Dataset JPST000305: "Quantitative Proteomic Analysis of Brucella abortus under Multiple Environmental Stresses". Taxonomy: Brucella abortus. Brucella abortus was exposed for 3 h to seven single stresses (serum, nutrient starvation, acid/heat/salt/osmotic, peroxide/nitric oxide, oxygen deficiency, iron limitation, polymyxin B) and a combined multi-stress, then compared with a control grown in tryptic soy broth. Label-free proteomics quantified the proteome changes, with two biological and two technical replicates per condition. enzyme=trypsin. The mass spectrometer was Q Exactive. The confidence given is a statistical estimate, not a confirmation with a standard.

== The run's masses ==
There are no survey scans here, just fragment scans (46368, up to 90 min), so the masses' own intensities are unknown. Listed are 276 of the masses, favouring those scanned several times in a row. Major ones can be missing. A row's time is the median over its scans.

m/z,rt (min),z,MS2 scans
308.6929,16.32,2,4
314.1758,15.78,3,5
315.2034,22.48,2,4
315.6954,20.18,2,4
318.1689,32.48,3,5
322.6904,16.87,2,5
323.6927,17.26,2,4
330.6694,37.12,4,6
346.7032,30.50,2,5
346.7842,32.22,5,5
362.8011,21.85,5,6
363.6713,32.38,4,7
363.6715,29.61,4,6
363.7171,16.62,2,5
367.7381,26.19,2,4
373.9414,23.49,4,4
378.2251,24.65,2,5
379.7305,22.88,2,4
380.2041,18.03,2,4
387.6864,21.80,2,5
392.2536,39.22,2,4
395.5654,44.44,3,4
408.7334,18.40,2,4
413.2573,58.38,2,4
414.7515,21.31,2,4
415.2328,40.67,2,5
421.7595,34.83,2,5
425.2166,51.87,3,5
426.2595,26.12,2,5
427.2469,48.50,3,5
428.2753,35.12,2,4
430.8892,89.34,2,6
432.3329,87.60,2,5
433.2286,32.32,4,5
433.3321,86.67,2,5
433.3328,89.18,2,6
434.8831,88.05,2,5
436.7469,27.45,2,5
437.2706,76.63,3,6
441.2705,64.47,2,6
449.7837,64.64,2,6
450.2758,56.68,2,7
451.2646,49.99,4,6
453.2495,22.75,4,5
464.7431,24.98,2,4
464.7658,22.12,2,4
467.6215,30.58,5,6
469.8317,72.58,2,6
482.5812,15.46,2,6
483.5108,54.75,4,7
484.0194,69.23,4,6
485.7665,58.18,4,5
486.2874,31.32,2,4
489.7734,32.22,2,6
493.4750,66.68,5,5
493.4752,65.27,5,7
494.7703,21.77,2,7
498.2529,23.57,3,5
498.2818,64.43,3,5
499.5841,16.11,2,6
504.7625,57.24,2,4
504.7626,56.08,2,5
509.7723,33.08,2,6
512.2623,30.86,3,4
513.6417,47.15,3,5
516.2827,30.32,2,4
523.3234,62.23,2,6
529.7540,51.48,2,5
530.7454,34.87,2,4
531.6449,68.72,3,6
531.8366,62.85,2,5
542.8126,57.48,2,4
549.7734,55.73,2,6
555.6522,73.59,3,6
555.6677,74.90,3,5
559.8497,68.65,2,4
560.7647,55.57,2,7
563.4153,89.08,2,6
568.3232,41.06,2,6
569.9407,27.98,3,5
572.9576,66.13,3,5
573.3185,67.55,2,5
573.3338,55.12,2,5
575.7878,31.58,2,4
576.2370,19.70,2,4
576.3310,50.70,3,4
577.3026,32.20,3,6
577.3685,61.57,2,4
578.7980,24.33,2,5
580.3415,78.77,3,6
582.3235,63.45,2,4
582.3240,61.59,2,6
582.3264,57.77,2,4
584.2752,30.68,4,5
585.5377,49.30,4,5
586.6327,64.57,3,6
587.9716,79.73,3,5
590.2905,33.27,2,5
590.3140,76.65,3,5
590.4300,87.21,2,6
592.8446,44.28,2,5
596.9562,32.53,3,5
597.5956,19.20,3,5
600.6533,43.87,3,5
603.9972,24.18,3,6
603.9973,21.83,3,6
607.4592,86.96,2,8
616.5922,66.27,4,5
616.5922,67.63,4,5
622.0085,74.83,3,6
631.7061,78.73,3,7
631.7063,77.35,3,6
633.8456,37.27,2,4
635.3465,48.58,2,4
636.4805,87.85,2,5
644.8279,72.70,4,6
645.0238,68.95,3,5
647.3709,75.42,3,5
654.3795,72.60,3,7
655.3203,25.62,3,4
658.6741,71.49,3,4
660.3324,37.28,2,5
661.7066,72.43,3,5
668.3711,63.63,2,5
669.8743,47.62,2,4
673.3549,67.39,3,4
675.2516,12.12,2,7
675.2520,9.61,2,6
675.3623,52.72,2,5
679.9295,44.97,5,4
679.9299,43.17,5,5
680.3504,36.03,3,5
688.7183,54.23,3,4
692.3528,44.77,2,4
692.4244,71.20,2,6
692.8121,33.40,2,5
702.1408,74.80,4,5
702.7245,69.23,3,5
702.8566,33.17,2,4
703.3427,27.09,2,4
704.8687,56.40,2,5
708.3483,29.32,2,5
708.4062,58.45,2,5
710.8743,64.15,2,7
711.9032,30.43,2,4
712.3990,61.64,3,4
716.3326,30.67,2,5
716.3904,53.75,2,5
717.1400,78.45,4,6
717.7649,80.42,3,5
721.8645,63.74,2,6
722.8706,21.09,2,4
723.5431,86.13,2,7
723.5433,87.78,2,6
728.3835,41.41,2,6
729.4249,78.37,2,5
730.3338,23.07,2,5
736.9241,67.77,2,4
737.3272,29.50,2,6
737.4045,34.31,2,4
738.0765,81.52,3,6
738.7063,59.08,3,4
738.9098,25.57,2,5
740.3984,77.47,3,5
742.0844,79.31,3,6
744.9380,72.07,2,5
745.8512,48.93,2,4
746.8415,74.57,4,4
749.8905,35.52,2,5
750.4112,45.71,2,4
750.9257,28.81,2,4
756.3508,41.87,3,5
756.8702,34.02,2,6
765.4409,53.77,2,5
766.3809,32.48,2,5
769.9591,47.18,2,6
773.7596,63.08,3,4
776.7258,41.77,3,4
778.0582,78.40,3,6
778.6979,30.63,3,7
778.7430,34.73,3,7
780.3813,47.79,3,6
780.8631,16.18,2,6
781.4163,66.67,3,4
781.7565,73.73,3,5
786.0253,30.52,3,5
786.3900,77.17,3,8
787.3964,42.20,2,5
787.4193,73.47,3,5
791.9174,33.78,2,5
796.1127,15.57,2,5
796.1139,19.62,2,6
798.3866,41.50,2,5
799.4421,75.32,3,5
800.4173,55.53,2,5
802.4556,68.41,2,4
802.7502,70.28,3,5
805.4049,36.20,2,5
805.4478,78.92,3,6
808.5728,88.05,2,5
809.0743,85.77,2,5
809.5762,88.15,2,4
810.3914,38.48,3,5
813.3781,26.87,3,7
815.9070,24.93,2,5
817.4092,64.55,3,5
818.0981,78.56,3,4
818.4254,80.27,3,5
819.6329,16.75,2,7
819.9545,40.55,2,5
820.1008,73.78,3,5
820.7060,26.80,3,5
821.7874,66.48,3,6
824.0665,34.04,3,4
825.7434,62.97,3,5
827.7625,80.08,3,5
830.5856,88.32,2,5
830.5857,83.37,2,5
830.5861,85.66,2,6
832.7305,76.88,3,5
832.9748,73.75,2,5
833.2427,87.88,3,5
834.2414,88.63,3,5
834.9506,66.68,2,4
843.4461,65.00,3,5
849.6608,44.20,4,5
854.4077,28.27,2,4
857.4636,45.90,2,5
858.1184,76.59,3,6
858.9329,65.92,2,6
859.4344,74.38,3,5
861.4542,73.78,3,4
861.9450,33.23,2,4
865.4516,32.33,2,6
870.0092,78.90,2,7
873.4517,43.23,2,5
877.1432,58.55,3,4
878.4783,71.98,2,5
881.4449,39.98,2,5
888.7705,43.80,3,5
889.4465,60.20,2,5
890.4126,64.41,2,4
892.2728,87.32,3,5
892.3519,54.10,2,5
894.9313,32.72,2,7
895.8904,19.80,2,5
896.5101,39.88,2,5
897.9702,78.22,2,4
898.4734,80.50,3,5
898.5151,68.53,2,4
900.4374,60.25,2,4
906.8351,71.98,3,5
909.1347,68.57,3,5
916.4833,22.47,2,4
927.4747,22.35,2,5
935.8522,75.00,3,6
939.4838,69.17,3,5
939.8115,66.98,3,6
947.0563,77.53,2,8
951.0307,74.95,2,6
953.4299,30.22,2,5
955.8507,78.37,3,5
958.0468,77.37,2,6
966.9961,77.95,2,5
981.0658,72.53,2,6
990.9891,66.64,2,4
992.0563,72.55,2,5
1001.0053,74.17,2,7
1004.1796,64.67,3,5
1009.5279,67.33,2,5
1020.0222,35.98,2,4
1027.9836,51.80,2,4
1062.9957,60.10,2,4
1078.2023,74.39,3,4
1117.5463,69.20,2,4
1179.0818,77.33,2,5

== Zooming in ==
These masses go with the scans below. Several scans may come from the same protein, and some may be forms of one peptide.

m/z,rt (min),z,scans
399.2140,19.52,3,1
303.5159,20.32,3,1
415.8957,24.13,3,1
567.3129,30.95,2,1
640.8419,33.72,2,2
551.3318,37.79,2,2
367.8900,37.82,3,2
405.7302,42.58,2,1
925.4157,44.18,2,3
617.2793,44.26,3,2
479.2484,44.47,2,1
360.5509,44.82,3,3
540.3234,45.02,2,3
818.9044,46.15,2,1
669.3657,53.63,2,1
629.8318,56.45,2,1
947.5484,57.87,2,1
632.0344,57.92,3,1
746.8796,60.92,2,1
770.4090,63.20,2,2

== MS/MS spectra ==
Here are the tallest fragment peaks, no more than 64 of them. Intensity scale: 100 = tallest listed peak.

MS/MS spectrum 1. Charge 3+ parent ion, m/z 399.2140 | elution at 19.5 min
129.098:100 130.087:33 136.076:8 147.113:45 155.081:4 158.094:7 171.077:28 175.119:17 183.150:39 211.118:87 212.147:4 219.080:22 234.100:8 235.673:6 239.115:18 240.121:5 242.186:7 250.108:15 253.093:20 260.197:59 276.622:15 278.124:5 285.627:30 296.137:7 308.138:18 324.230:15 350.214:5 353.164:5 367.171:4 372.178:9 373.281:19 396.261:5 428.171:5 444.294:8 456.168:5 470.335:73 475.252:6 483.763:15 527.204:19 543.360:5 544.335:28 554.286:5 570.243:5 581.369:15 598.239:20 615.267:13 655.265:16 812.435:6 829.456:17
Possible peptides:
1. AGTHC(cam)AQPLLK: high, 99%
Fragment matches:
130.087,y1-NH3
147.113,y1
235.673,y4++
242.186,y2-H2O
260.197,y2
278.124,int(GTH-H2O)
296.137,int(GTH)
324.230,int(PLL)
367.171,b4
373.281,y3
456.168,int(GTHC(cam))
470.335,y4
475.252,y8-NH3++
483.763,y8++
527.204,b5
554.286,y10-NH3++
570.243,a6
581.369,y5-NH3
598.239,b6
812.435,y7-NH3
829.456,y7

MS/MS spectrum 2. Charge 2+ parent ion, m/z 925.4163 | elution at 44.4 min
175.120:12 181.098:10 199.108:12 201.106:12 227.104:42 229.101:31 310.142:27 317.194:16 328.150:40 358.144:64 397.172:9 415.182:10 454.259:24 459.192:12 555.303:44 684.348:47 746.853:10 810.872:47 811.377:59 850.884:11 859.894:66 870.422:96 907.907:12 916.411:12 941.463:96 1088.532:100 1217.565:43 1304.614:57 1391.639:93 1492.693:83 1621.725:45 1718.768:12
Possible peptides:
1. MPETSSEFAWETHAAR: high, 99%
Fragment matches:
175.120,y1
199.108,int(PE-CO)
201.106,a2
227.104,int(PE)
229.101,b2
310.142,int(PET-H2O)
317.194,y3
328.150,int(PET)
358.144,b3
415.182,int(PETS)
454.259,y4
459.192,b4
555.303,y5
684.348,y6
746.853,y13++
811.377,y14++
850.884,y15-H2O++
859.894,y15++
870.422,y7
916.411,precursor-H2O++
941.463,y8
1088.532,y9
1217.565,y10
1304.614,y11
1391.639,y12
1492.693,y13
1621.725,y14
1718.768,y15

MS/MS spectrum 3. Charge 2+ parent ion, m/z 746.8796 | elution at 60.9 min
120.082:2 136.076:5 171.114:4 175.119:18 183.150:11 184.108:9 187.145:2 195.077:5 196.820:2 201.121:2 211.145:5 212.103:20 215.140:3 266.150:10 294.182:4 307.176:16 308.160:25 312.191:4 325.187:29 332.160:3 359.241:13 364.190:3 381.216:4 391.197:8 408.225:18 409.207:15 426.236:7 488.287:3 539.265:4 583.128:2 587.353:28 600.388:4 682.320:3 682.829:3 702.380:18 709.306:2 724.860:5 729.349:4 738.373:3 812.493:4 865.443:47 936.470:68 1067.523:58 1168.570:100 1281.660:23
Possible peptides:
1. NPLTMAYDVEAIR: high, 99%
Fragment matches:
136.076,Imm-Y
175.119,y1
183.150,int(PL-CO)
184.108,a2
187.145,int(LT-CO)
195.077,b2-NH3
211.145,int(PL)
212.103,b2
215.140,int(LT)
294.182,int(PLT-H2O)
307.176,b3-H2O
308.160,b3-NH3
312.191,int(PLT)
325.187,b3
359.241,y3
408.225,b4-H2O
409.207,b4-NH3
426.236,b4
488.287,y4
539.265,b5-H2O
587.353,y5
702.380,y6
865.443,y7
1067.523,y9
1168.570,y10
1281.660,y11

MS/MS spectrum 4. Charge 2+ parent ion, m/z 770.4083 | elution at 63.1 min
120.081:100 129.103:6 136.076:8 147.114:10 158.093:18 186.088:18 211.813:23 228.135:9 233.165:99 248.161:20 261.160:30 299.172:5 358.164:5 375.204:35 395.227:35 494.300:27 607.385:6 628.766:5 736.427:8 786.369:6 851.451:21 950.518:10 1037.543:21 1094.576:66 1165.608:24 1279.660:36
Possible peptides:
1. FLNAGSVDEIVFTK: high, 99%
Fragment matches:
120.081,Imm-F
129.103,y1-H2O
147.114,y1
158.093,int(NA-CO)
186.088,int(NA)
228.135,int(LN)
233.165,a2
248.161,y2
261.160,b2
299.172,int(LNA)
358.164,int(DEI)
375.204,b3
395.227,y3
494.300,y4
607.385,y5
736.427,y6
786.369,b8-H2O
851.451,y7
950.518,y8
1037.543,y9
1094.576,y10
1165.608,y11
1279.660,y12

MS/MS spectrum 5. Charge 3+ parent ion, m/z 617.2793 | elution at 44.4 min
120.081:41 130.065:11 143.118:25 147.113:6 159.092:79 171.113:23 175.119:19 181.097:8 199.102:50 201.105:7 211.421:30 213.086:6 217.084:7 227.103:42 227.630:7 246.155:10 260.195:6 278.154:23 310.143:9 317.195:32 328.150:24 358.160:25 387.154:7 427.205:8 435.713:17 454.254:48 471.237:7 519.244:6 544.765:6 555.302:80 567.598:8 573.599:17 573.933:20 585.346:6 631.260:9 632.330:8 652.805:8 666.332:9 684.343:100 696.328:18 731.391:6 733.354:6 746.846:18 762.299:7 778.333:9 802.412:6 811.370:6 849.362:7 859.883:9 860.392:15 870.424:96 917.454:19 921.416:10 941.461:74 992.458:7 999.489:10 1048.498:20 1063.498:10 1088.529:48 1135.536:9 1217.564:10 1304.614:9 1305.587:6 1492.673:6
The same neutral mass as scan 2, at another charge and at about the same time. Recurring here: scan 2's y8, y9, y10, y11, y13, y13++, y14++ and y15++.
Possible peptides:
1. MPETSSEFAWETHAAR: high, 99%
Fragment matches:
120.081,Imm-F
159.092,Imm-W
175.119,y1
201.105,a2
217.084,int(SE)
227.103,int(PE)
227.630,y4++
246.155,y2
278.154,y5++
310.143,int(PET-H2O)
317.195,y3
328.150,int(PET)
427.205,y7-NH3++
435.713,y7++
454.254,y4
471.237,y8++
544.765,y9++
555.302,y5
573.599,y15+++
573.933,y15+++ iso1
631.260,int(PETSSE)
652.805,y11++
666.332,y6-H2O
684.343,y6
696.328,y12++
746.846,y13++
762.299,b7
811.370,y14++
859.883,y15++
860.392,y15++ iso1
870.424,y7
941.461,y8
1088.529,y9
1217.564,y10
1304.614,y11
1492.673,y13

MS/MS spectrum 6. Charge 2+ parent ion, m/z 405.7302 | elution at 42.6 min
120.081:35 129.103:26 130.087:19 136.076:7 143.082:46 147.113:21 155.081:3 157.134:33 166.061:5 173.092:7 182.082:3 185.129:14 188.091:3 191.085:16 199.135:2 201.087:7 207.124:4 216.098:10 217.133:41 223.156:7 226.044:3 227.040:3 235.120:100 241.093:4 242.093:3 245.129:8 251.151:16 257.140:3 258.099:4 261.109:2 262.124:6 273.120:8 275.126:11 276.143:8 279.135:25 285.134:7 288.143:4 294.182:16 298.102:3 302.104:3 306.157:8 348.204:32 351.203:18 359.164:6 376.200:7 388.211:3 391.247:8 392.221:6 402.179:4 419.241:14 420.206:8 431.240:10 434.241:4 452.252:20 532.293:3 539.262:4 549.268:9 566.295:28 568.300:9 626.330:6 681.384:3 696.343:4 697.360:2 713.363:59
Possible peptides:
1. IAPHLPY: low, 55%
Fragment matches:
136.076,Imm-Y
157.134,a2
182.082,y1
185.129,b2
279.135,y2
391.247,a4
392.221,y3
419.241,b4
626.330,y5

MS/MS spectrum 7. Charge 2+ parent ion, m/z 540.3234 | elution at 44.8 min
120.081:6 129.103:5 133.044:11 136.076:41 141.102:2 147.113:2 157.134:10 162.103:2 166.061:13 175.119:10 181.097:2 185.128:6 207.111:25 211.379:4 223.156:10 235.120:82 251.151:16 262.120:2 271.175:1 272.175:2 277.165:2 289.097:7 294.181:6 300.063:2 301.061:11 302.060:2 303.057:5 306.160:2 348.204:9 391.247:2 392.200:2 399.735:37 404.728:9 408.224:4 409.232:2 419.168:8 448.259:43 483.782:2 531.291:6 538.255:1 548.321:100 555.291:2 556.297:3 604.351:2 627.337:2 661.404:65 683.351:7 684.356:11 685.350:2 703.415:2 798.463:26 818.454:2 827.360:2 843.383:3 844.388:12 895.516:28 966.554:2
Possible peptides:
1. IAPHLPYLR: high, 99%
Fragment matches:
136.076,Imm-Y
157.134,a2
175.119,y1
185.128,b2
223.156,int(HL-CO)
235.120,int(PH)
251.151,int(HL)
271.175,y2-NH3
348.204,int(PHL)
399.735,y6++
448.259,y7++
483.782,y8++
531.291,y4-NH3
548.321,y4
661.404,y5
798.463,y6
895.516,y7
966.554,y8
Likely co-fragmented peptide: AYC(cam)GAFNFK [z=2] - y1 147.113, y2 294.181, y3 408.224, y4 555.291, y6 683.351, y7 843.383

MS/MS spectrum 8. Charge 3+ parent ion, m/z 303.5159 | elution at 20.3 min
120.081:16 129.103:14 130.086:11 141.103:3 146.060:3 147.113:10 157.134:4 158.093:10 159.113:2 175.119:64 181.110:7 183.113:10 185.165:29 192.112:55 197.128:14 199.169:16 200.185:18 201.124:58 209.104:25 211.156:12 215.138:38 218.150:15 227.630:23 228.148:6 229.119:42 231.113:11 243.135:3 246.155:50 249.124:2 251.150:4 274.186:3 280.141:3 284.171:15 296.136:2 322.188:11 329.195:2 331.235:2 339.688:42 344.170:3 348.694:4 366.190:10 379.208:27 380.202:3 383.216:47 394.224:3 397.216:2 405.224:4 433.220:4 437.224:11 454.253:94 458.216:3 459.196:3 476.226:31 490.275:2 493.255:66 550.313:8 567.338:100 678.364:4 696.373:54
Possible peptides:
1. IVELAHAR: high, 99%
Fragment matches:
158.093,y1-NH3
175.119,y1
181.110,int(AH-CO)
185.165,a2
192.112,y3++
201.124,int(VE-CO)
209.104,int(AH)
215.138,int(EL-CO)
227.630,y4++
228.148,y2-H2O
229.119,int(VE)
243.135,int(EL)
246.155,y2
280.141,int(AHA)
284.171,y5++
322.188,int(LAH)
339.688,y6-H2O++
348.694,y6++
366.190,y3-NH3
383.216,y3
437.224,y4-NH3
454.253,y4
550.313,y5-NH3
567.338,y5
678.364,y6-H2O
696.373,y6

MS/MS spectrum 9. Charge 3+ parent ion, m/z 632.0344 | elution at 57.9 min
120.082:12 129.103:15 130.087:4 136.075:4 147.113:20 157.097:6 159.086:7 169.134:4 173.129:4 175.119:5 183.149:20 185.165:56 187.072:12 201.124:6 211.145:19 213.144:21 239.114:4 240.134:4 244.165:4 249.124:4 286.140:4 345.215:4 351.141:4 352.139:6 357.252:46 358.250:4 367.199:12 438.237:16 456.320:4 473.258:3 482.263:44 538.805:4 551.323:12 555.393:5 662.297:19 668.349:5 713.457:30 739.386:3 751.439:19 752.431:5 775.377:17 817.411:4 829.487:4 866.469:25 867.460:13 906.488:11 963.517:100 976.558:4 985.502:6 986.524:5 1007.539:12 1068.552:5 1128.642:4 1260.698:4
Possible peptides:
1. LVAITHMSNTLGTVVPIK: fairly high, 90%
Fragment matches:
129.103,y1-H2O
130.087,y1-NH3
147.113,y1
185.165,a2
357.252,y3
456.320,y4
555.393,y5
713.457,y7
1068.552,b10
Likely co-fragmented peptide: ADLPDSLLAGYK [z=2] - b2 187.072, y3 367.199, y4 438.237, y5 551.323, y7 751.439, y8 866.469, y9 963.517

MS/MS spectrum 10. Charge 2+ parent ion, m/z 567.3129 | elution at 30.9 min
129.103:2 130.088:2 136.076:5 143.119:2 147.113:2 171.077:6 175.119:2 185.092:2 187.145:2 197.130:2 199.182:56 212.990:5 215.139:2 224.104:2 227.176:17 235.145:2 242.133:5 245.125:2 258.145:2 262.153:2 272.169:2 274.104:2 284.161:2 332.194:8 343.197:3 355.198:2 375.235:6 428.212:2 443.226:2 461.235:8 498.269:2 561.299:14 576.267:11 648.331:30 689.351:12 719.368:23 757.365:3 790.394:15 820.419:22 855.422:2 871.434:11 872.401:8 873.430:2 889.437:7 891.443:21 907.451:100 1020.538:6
Possible peptides:
1. LLSTASGEISR: high, 99%
Fragment matches:
175.119,y1
199.182,a2
227.176,b2
245.125,y2-NH3
262.153,y2
274.104,int(SGE)
375.235,y3
561.299,y5
648.331,y6
719.368,y7
820.419,y8
889.437,y9-H2O
907.451,y9
1020.538,y10
Likely co-fragmented peptide: AGLTTLDEGQK [z=2] - y1 147.113, y3 332.194, b4 343.197, y4 461.235, y5 576.267, y6 689.351, y7 790.394, y8 891.443

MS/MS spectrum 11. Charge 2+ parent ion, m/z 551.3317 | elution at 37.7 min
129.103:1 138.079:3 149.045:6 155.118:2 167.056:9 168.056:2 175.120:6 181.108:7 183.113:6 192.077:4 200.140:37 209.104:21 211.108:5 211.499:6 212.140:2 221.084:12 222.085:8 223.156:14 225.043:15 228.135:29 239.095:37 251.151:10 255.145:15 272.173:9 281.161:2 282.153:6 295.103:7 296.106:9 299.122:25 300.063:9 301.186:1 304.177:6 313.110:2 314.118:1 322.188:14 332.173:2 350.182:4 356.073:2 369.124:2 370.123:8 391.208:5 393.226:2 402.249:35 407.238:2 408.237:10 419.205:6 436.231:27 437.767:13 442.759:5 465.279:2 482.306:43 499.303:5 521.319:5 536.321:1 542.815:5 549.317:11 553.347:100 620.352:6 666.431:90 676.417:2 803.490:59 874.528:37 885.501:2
Possible peptides:
1. NLAHIAPLPR: high, 99%
Fragment matches:
175.120,y1
181.108,int(AH-CO)
200.140,a2
209.104,int(AH)
211.108,b2-NH3
223.156,int(HI-CO)
228.135,b2
251.151,int(HI)
255.145,y2-NH3
272.173,y2
281.161,b3-H2O
322.188,int(LAH)
393.226,int(AHIA)
402.249,y7++
407.238,b8-NH3++
408.237,a4
419.205,b4-NH3
436.231,b4
437.767,y8++
465.279,y4-NH3
482.306,y4
521.319,a5
536.321,y5-NH3
542.815,precursor-NH3++
549.317,b5
553.347,y5
620.352,b6
666.431,y6
803.490,y7
874.528,y8

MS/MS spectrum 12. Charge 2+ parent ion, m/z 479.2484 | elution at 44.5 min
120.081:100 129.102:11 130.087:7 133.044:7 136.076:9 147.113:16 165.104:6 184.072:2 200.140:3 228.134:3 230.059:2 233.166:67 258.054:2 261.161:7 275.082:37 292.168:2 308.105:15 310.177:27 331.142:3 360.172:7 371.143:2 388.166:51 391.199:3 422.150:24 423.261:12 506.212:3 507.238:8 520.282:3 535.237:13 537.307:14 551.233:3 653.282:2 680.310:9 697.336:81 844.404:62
Possible peptides:
1. LFC(cam)NLYK: high, 99%
Fragment matches:
120.081,Imm-F
129.102,y1-H2O
130.087,y1-NH3
133.044,Imm-C(cam)
136.076,Imm-Y
147.113,y1
200.140,int(NL-CO)
228.134,int(NL)
233.166,a2
261.161,b2
275.082,int(C(cam)N)
292.168,y2-H2O
308.105,int(FC(cam))
310.177,y2
388.166,int(C(cam)NL)
391.199,int(NLY)
422.150,int(FC(cam)N)
423.261,y3
507.238,a4
520.282,y4-NH3
535.237,b4
537.307,y4
551.233,int(C(cam)NLY)
680.310,y5-NH3
697.336,y5
844.404,y6

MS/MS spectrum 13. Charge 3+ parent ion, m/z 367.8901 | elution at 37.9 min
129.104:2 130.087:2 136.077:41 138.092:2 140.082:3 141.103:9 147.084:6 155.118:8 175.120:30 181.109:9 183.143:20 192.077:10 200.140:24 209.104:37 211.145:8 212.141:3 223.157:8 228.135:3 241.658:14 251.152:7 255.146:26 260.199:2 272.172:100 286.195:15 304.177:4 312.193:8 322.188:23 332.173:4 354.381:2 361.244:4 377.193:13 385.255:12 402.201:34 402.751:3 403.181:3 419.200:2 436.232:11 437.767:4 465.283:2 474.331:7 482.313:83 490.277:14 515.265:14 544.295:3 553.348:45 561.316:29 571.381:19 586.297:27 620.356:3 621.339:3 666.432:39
Same neutral mass as scan 11, in a different charge state and at about the same time. The peaks in common include scan 11's b4, b6, y1, y2, y4, y5, y6 and y8++.
Possible peptides:
1. NLAHIAPLPR: high, 99%
Fragment matches:
175.120,y1
181.109,int(AH-CO)
200.140,a2
209.104,int(AH)
211.145,int(PL)
223.157,int(HI-CO)
228.135,b2
241.658,y4++
251.152,int(HI)
255.146,y2-NH3
272.172,y2
322.188,int(LAH)
385.255,y3
419.200,b4-NH3
436.232,b4
437.767,y8++
465.283,y4-NH3
482.313,y4
553.348,y5
620.356,b6
666.432,y6

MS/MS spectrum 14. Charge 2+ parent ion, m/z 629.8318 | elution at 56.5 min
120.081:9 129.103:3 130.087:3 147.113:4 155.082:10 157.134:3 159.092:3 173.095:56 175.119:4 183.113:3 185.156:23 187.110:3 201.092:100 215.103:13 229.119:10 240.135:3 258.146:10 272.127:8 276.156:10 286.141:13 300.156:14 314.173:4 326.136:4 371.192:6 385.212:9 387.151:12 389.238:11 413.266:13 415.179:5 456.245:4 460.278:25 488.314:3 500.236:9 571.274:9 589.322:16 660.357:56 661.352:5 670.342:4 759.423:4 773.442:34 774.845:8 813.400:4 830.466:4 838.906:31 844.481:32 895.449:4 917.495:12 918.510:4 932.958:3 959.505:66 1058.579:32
Possible peptides:
1. AEVDALAEALEK: high, 99%
Fragment matches:
129.103,y1-H2O
130.087,y1-NH3
147.113,y1
173.095,a2
187.110,int(VD-CO)
215.103,int(VD)
229.119,int(EV)
258.146,y2-H2O
272.127,int(AEA)
276.156,y2
286.141,int(VDA)
300.156,b3
314.173,int(LAE)
371.192,int(DALA)
385.212,int(ALAE)
389.238,y3
415.179,b4
460.278,y4
589.322,y5
660.357,y6
670.342,b7
773.442,y7
844.481,y8
959.505,y9
1058.579,y10

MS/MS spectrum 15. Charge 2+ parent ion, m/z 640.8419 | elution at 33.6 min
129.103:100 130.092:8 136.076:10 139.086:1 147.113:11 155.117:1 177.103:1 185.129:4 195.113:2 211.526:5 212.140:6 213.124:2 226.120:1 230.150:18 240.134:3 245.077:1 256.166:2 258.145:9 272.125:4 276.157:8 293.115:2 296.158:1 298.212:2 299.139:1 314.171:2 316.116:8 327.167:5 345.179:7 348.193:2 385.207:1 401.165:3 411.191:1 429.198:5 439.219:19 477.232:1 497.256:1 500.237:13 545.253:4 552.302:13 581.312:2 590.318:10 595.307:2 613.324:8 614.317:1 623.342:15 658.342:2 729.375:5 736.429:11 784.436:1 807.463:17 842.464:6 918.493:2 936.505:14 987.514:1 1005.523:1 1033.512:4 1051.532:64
Possible peptides:
1. TKDEALALYEK: high, 99%
Fragment matches:
129.103,y1-H2O
136.076,Imm-Y
147.113,y1
185.129,int(AL)
212.140,b2-H2O
213.124,b2-NH3
230.150,b2
245.077,int(DE)
256.166,int(ALA)
258.145,y2-H2O
276.157,y2
293.115,int(YE)
298.212,int(LAL)
314.171,int(EAL)
316.116,int(DEA)
327.167,b3-H2O
345.179,b3
348.193,int(ALY)
385.207,int(EALA)
429.198,int(DEAL)
439.219,y3
477.232,int(ALYE)
545.253,b5
552.302,y4
581.312,y10-H2O++
590.318,y10++
623.342,y5
658.342,b6
729.375,b7
736.429,y6
807.463,y7
842.464,b8
918.493,y8-H2O
936.505,y8
987.514,b9-H2O
1005.523,b9
1051.532,y9

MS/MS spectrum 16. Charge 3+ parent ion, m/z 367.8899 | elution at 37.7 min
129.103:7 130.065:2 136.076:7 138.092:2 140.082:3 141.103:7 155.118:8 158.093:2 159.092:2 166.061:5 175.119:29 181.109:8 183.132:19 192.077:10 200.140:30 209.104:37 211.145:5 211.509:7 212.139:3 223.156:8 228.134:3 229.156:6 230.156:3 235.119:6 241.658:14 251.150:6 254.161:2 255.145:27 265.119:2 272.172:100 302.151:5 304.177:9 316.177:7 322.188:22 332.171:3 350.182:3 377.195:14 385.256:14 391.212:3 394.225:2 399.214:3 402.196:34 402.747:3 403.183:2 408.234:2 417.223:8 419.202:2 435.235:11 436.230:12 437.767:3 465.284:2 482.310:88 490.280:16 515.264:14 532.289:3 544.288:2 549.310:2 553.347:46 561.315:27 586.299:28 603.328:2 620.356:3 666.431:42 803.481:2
Same precursor as scan 13 and at about the same time. Recurring here: that scan's y1, y2, y3, y4, y4++, y5, y6 and y8++.
Possible peptides:
1. NLAHIAPLPR: high, 99%
Fragment matches:
158.093,y1-NH3
175.119,y1
181.109,int(AH-CO)
200.140,a2
209.104,int(AH)
211.145,int(PL)
223.156,int(HI-CO)
228.134,b2
241.658,y4++
251.150,int(HI)
254.161,y2-H2O
255.145,y2-NH3
272.172,y2
322.188,int(LAH)
385.256,y3
408.234,a4
419.202,b4-NH3
436.230,b4
437.767,y8++
465.284,y4-NH3
482.310,y4
532.289,b5-NH3
549.310,b5
553.347,y5
603.328,b6-NH3
620.356,b6
666.431,y6

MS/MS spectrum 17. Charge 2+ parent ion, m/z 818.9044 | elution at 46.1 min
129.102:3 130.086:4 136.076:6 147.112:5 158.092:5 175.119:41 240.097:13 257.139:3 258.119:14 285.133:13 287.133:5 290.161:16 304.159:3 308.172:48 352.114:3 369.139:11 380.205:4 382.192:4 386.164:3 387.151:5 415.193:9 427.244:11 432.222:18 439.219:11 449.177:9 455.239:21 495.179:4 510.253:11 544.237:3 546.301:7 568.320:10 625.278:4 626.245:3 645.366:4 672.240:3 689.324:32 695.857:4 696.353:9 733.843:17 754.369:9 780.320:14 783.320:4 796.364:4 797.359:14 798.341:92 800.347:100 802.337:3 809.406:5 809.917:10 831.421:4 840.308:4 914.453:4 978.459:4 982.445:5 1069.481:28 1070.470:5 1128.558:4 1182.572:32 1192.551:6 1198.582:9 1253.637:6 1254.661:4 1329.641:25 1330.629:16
Possible peptides:
1. GLHFLSNAATDAYEK: high, 99%
Fragment matches:
129.102,y1-H2O
130.086,y1-NH3
136.076,Imm-Y
147.112,y1
290.161,b3-H2O
308.172,b3
427.244,a4
439.219,y3
455.239,b4
510.253,y4
568.320,b5
625.278,y5
733.843,y13++
797.359,y7
982.445,y9
1069.481,y10
1182.572,y11
1198.582,b12
1329.641,y12

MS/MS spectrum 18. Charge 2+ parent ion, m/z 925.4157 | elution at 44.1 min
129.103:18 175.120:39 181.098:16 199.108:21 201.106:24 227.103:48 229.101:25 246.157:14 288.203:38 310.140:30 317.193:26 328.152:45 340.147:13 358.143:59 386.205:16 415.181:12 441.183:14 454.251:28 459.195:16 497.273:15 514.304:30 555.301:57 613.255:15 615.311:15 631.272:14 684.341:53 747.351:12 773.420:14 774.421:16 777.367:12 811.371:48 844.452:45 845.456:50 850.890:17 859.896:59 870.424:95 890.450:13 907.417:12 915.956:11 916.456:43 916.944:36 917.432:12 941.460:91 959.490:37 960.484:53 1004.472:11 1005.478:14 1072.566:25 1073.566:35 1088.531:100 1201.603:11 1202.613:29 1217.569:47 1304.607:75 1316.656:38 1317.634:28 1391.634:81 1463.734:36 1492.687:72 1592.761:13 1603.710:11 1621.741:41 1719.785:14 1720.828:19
The same neutral mass as scan 5, in a different charge state and at about the same time. The peaks in common include scan 5's y7, y8, y9, y10, y11, y13, y14++ and y15++.
Possible peptides:
1. MPETSSEFAWETHAAR: high, 99%
Fragment matches:
175.120,y1
199.108,int(PE-CO)
201.106,a2
227.103,int(PE)
229.101,b2
246.157,y2
310.140,int(PET-H2O)
317.193,y3
328.152,int(PET)
358.143,b3
415.181,int(PETS)
441.183,b4-H2O
454.251,y4
459.195,b4
555.301,y5
684.341,y6
811.371,y14++
850.890,y15-H2O++
859.896,y15++
870.424,y7
941.460,y8
1088.531,y9
1217.569,y10
1304.607,y11
1391.634,y12
1492.687,y13
1603.710,y14-H2O
1621.741,y14
Likely co-fragmented peptide: KGAEFNEIDASATPELR [z=2] - y2 288.203, b4 386.205, y4 514.304, y7 773.420, y8 844.452, b9 1004.472, y10 1072.566, y11 1201.603

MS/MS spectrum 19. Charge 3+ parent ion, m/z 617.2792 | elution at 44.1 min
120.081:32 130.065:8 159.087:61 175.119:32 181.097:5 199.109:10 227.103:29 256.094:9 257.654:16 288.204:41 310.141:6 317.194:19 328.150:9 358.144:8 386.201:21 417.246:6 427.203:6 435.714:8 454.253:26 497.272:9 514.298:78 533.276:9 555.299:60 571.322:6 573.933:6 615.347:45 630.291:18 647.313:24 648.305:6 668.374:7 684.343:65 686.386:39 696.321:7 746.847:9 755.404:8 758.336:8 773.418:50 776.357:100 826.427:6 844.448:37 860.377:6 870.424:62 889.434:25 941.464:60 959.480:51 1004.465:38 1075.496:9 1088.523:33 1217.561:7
The same precursor as scan 5 and at about the same time. Shared peaks include scan 5's y6, y7, y7++, y8, y9, y10, y12++ and y13++.
Possible peptides:
1. MPETSSEFAWETHAAR: high, 99%
Fragment matches:
120.081,Imm-F
175.119,y1
310.141,int(PET-H2O)
317.194,y3
328.150,int(PET)
358.144,b3
427.203,y7-NH3++
435.714,y7++
454.253,y4
555.299,y5
684.343,y6
696.321,y12++
746.847,y13++
870.424,y7
941.464,y8
1088.523,y9
1217.561,y10
Likely co-fragmented peptide: KGAEFNEIDASATPELR [z=3] - y2 288.204, b4 386.201, y3 417.246, y4 514.298, b5 533.276, y5 615.347, b6 647.313, y6 686.386, y7 773.418, b7 776.357, y8 844.448, y9 959.480, b9 1004.465

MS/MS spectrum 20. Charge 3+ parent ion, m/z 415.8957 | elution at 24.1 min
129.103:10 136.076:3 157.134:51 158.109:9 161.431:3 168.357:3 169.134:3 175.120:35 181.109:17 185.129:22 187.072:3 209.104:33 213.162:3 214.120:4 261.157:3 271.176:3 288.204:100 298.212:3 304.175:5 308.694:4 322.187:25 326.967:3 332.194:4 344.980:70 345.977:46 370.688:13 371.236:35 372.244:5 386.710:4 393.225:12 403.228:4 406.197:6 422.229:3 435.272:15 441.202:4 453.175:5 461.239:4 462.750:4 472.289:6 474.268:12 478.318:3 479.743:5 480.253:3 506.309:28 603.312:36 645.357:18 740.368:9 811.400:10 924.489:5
Possible peptides:
1. HAILAHEADLR: high, 99%
Fragment matches:
157.134,int(AI-CO)
175.120,y1
181.109,a2
185.129,int(AI)
187.072,int(AD)
209.104,b2
271.176,y2-NH3
288.204,y2
298.212,int(AIL)
304.175,b3-H2O
322.187,b3
370.688,y6++
386.710,b7++
403.228,y3
422.229,b8++
435.272,b4
453.175,int(HEAD)
462.750,y8++
474.268,y4
478.318,a5
479.743,b9++
506.309,b5
603.312,y5
740.368,y6
811.400,y7
924.489,y8

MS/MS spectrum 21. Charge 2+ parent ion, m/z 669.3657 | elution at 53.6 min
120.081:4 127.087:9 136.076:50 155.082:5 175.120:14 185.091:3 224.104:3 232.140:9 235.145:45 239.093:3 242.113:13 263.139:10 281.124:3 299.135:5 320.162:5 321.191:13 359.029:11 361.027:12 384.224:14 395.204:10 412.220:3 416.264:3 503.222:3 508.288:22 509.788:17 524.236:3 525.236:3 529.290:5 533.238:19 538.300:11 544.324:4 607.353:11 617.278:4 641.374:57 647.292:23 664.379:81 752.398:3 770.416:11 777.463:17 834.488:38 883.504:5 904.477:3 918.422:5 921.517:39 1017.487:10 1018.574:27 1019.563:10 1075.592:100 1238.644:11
Possible peptides:
1. VYGPSGIGVLYGR: high, 99%
Fragment matches:
127.087,int(GP-CO)
136.076,Imm-Y
155.082,int(GP)
175.120,y1
185.091,int(PS)
224.104,int(GPS-H2O)
232.140,y2
235.145,a2
242.113,int(GPS)
263.139,b2
299.135,int(GPSG)
320.162,b3
395.204,y3
412.220,int(PSGIG)
508.288,y4
509.788,y10++
529.290,y11-H2O++
538.300,y11++
607.353,y5
664.379,y6
777.463,y7
834.488,y8
921.517,y9
1018.574,y10
1075.592,y11
1238.644,y12

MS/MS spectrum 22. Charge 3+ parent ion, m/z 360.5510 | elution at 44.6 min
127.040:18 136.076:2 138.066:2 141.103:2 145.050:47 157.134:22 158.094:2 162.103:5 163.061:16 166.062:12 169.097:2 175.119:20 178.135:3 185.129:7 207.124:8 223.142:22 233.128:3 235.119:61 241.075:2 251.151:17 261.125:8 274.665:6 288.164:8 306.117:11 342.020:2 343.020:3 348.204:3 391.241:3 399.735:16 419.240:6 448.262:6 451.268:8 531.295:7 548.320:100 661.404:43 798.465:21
The same neutral mass as scan 7, in a different charge state and at about the same time. Shared peaks include scan 7's b2, y1, y4, y5, y6, y6++ and y7++.
Possible peptides:
1. IAPHLPYLR: high, 99%
Fragment matches:
136.076,Imm-Y
141.103,int(AP-CO)
157.134,a2
158.094,y1-NH3
169.097,int(AP)
175.119,y1
185.129,b2
207.124,int(PH-CO)
233.128,int(PY-CO)
235.119,int(PH)
251.151,int(HL)
261.125,int(PY)
274.665,y4++
348.204,int(PHL)
399.735,y6++
419.240,b4
448.262,y7++
451.268,y3
531.295,y4-NH3
548.320,y4
661.404,y5
798.465,y6

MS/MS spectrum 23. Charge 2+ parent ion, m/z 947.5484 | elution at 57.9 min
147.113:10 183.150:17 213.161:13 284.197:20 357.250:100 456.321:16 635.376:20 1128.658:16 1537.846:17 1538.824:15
The same neutral mass as scan 9, at another charge and at about the same time. The peaks in common include scan 9's y1, y3 and y4.
Possible peptides:
1. LVAITHMSNTLGTVVPIK: fairly high, 90%
Fragment matches:
147.113,y1
213.161,b2
284.197,b3
357.250,y3
456.321,y4
1128.658,y11
1537.846,b15

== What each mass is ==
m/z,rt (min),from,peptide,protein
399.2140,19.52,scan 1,AGTHC(cam)AQPLLK,Cysteine desulfurase (Q57DH7)
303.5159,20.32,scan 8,IVELAHAR,Cysteine desulfurase (Q57DH7)
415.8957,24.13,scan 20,HAILAHEADLR,Cysteine desulfurase (Q57DH7)
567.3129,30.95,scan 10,LLSTASGEISR,Response regulator (Q57BM0)
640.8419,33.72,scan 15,TKDEALALYEK,Response regulator (Q57BM0)
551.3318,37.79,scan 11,NLAHIAPLPR,Response regulator (Q57BM0)
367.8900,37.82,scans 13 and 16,NLAHIAPLPR,Response regulator (Q57BM0)
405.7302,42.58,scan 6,IAPHLPY (uncertain),"Response regulator (Q57BM0), if the peptide is right"
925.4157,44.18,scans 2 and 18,MPETSSEFAWETHAAR,Response regulator (Q57BM0)
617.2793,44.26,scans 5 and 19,MPETSSEFAWETHAAR,Response regulator (Q57BM0)
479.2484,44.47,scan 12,LFC(cam)NLYK,Response regulator (Q57BM0)
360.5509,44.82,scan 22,IAPHLPYLR,Response regulator (Q57BM0)
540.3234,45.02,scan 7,IAPHLPYLR,Response regulator (Q57BM0)
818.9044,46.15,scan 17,GLHFLSNAATDAYEK,Cysteine desulfurase (Q57DH7)
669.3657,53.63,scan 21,VYGPSGIGVLYGR,Cysteine desulfurase (Q57DH7)
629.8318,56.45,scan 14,AEVDALAEALEK,Cysteine desulfurase (Q57DH7)
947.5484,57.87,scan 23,LVAITHMSNTLGTVVPIK,Cysteine desulfurase (Q57DH7)
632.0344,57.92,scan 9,LVAITHMSNTLGTVVPIK,Cysteine desulfurase (Q57DH7)
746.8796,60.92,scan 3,NPLTMAYDVEAIR,Cysteine desulfurase (Q57DH7)
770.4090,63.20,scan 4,FLNAGSVDEIVFTK,Cysteine desulfurase (Q57DH7)

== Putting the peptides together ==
- Scans 1, 3, 4, 8, 9, 14, 17, 20, 21 and 23: 9 peptides of Cysteine desulfurase (BruAb1_0943, Q57DH7). These scans cover residues 5-17, 65-79, 87-100, 175-192, 194-201, 235-247, 307-317, 368-378 and 397-408 of its 414 residues.
- Scans 2, 5, 7, 10, 11, 12, 13, 15, 16, 18, 19 and 22: 6 peptides of Response regulator (BruAb1_1644, Q57BM0). These scans cover residues 7-15, 59-65, 71-96, 126-136 and 172-182 of its 264 residues. Scan 6 may belong here too.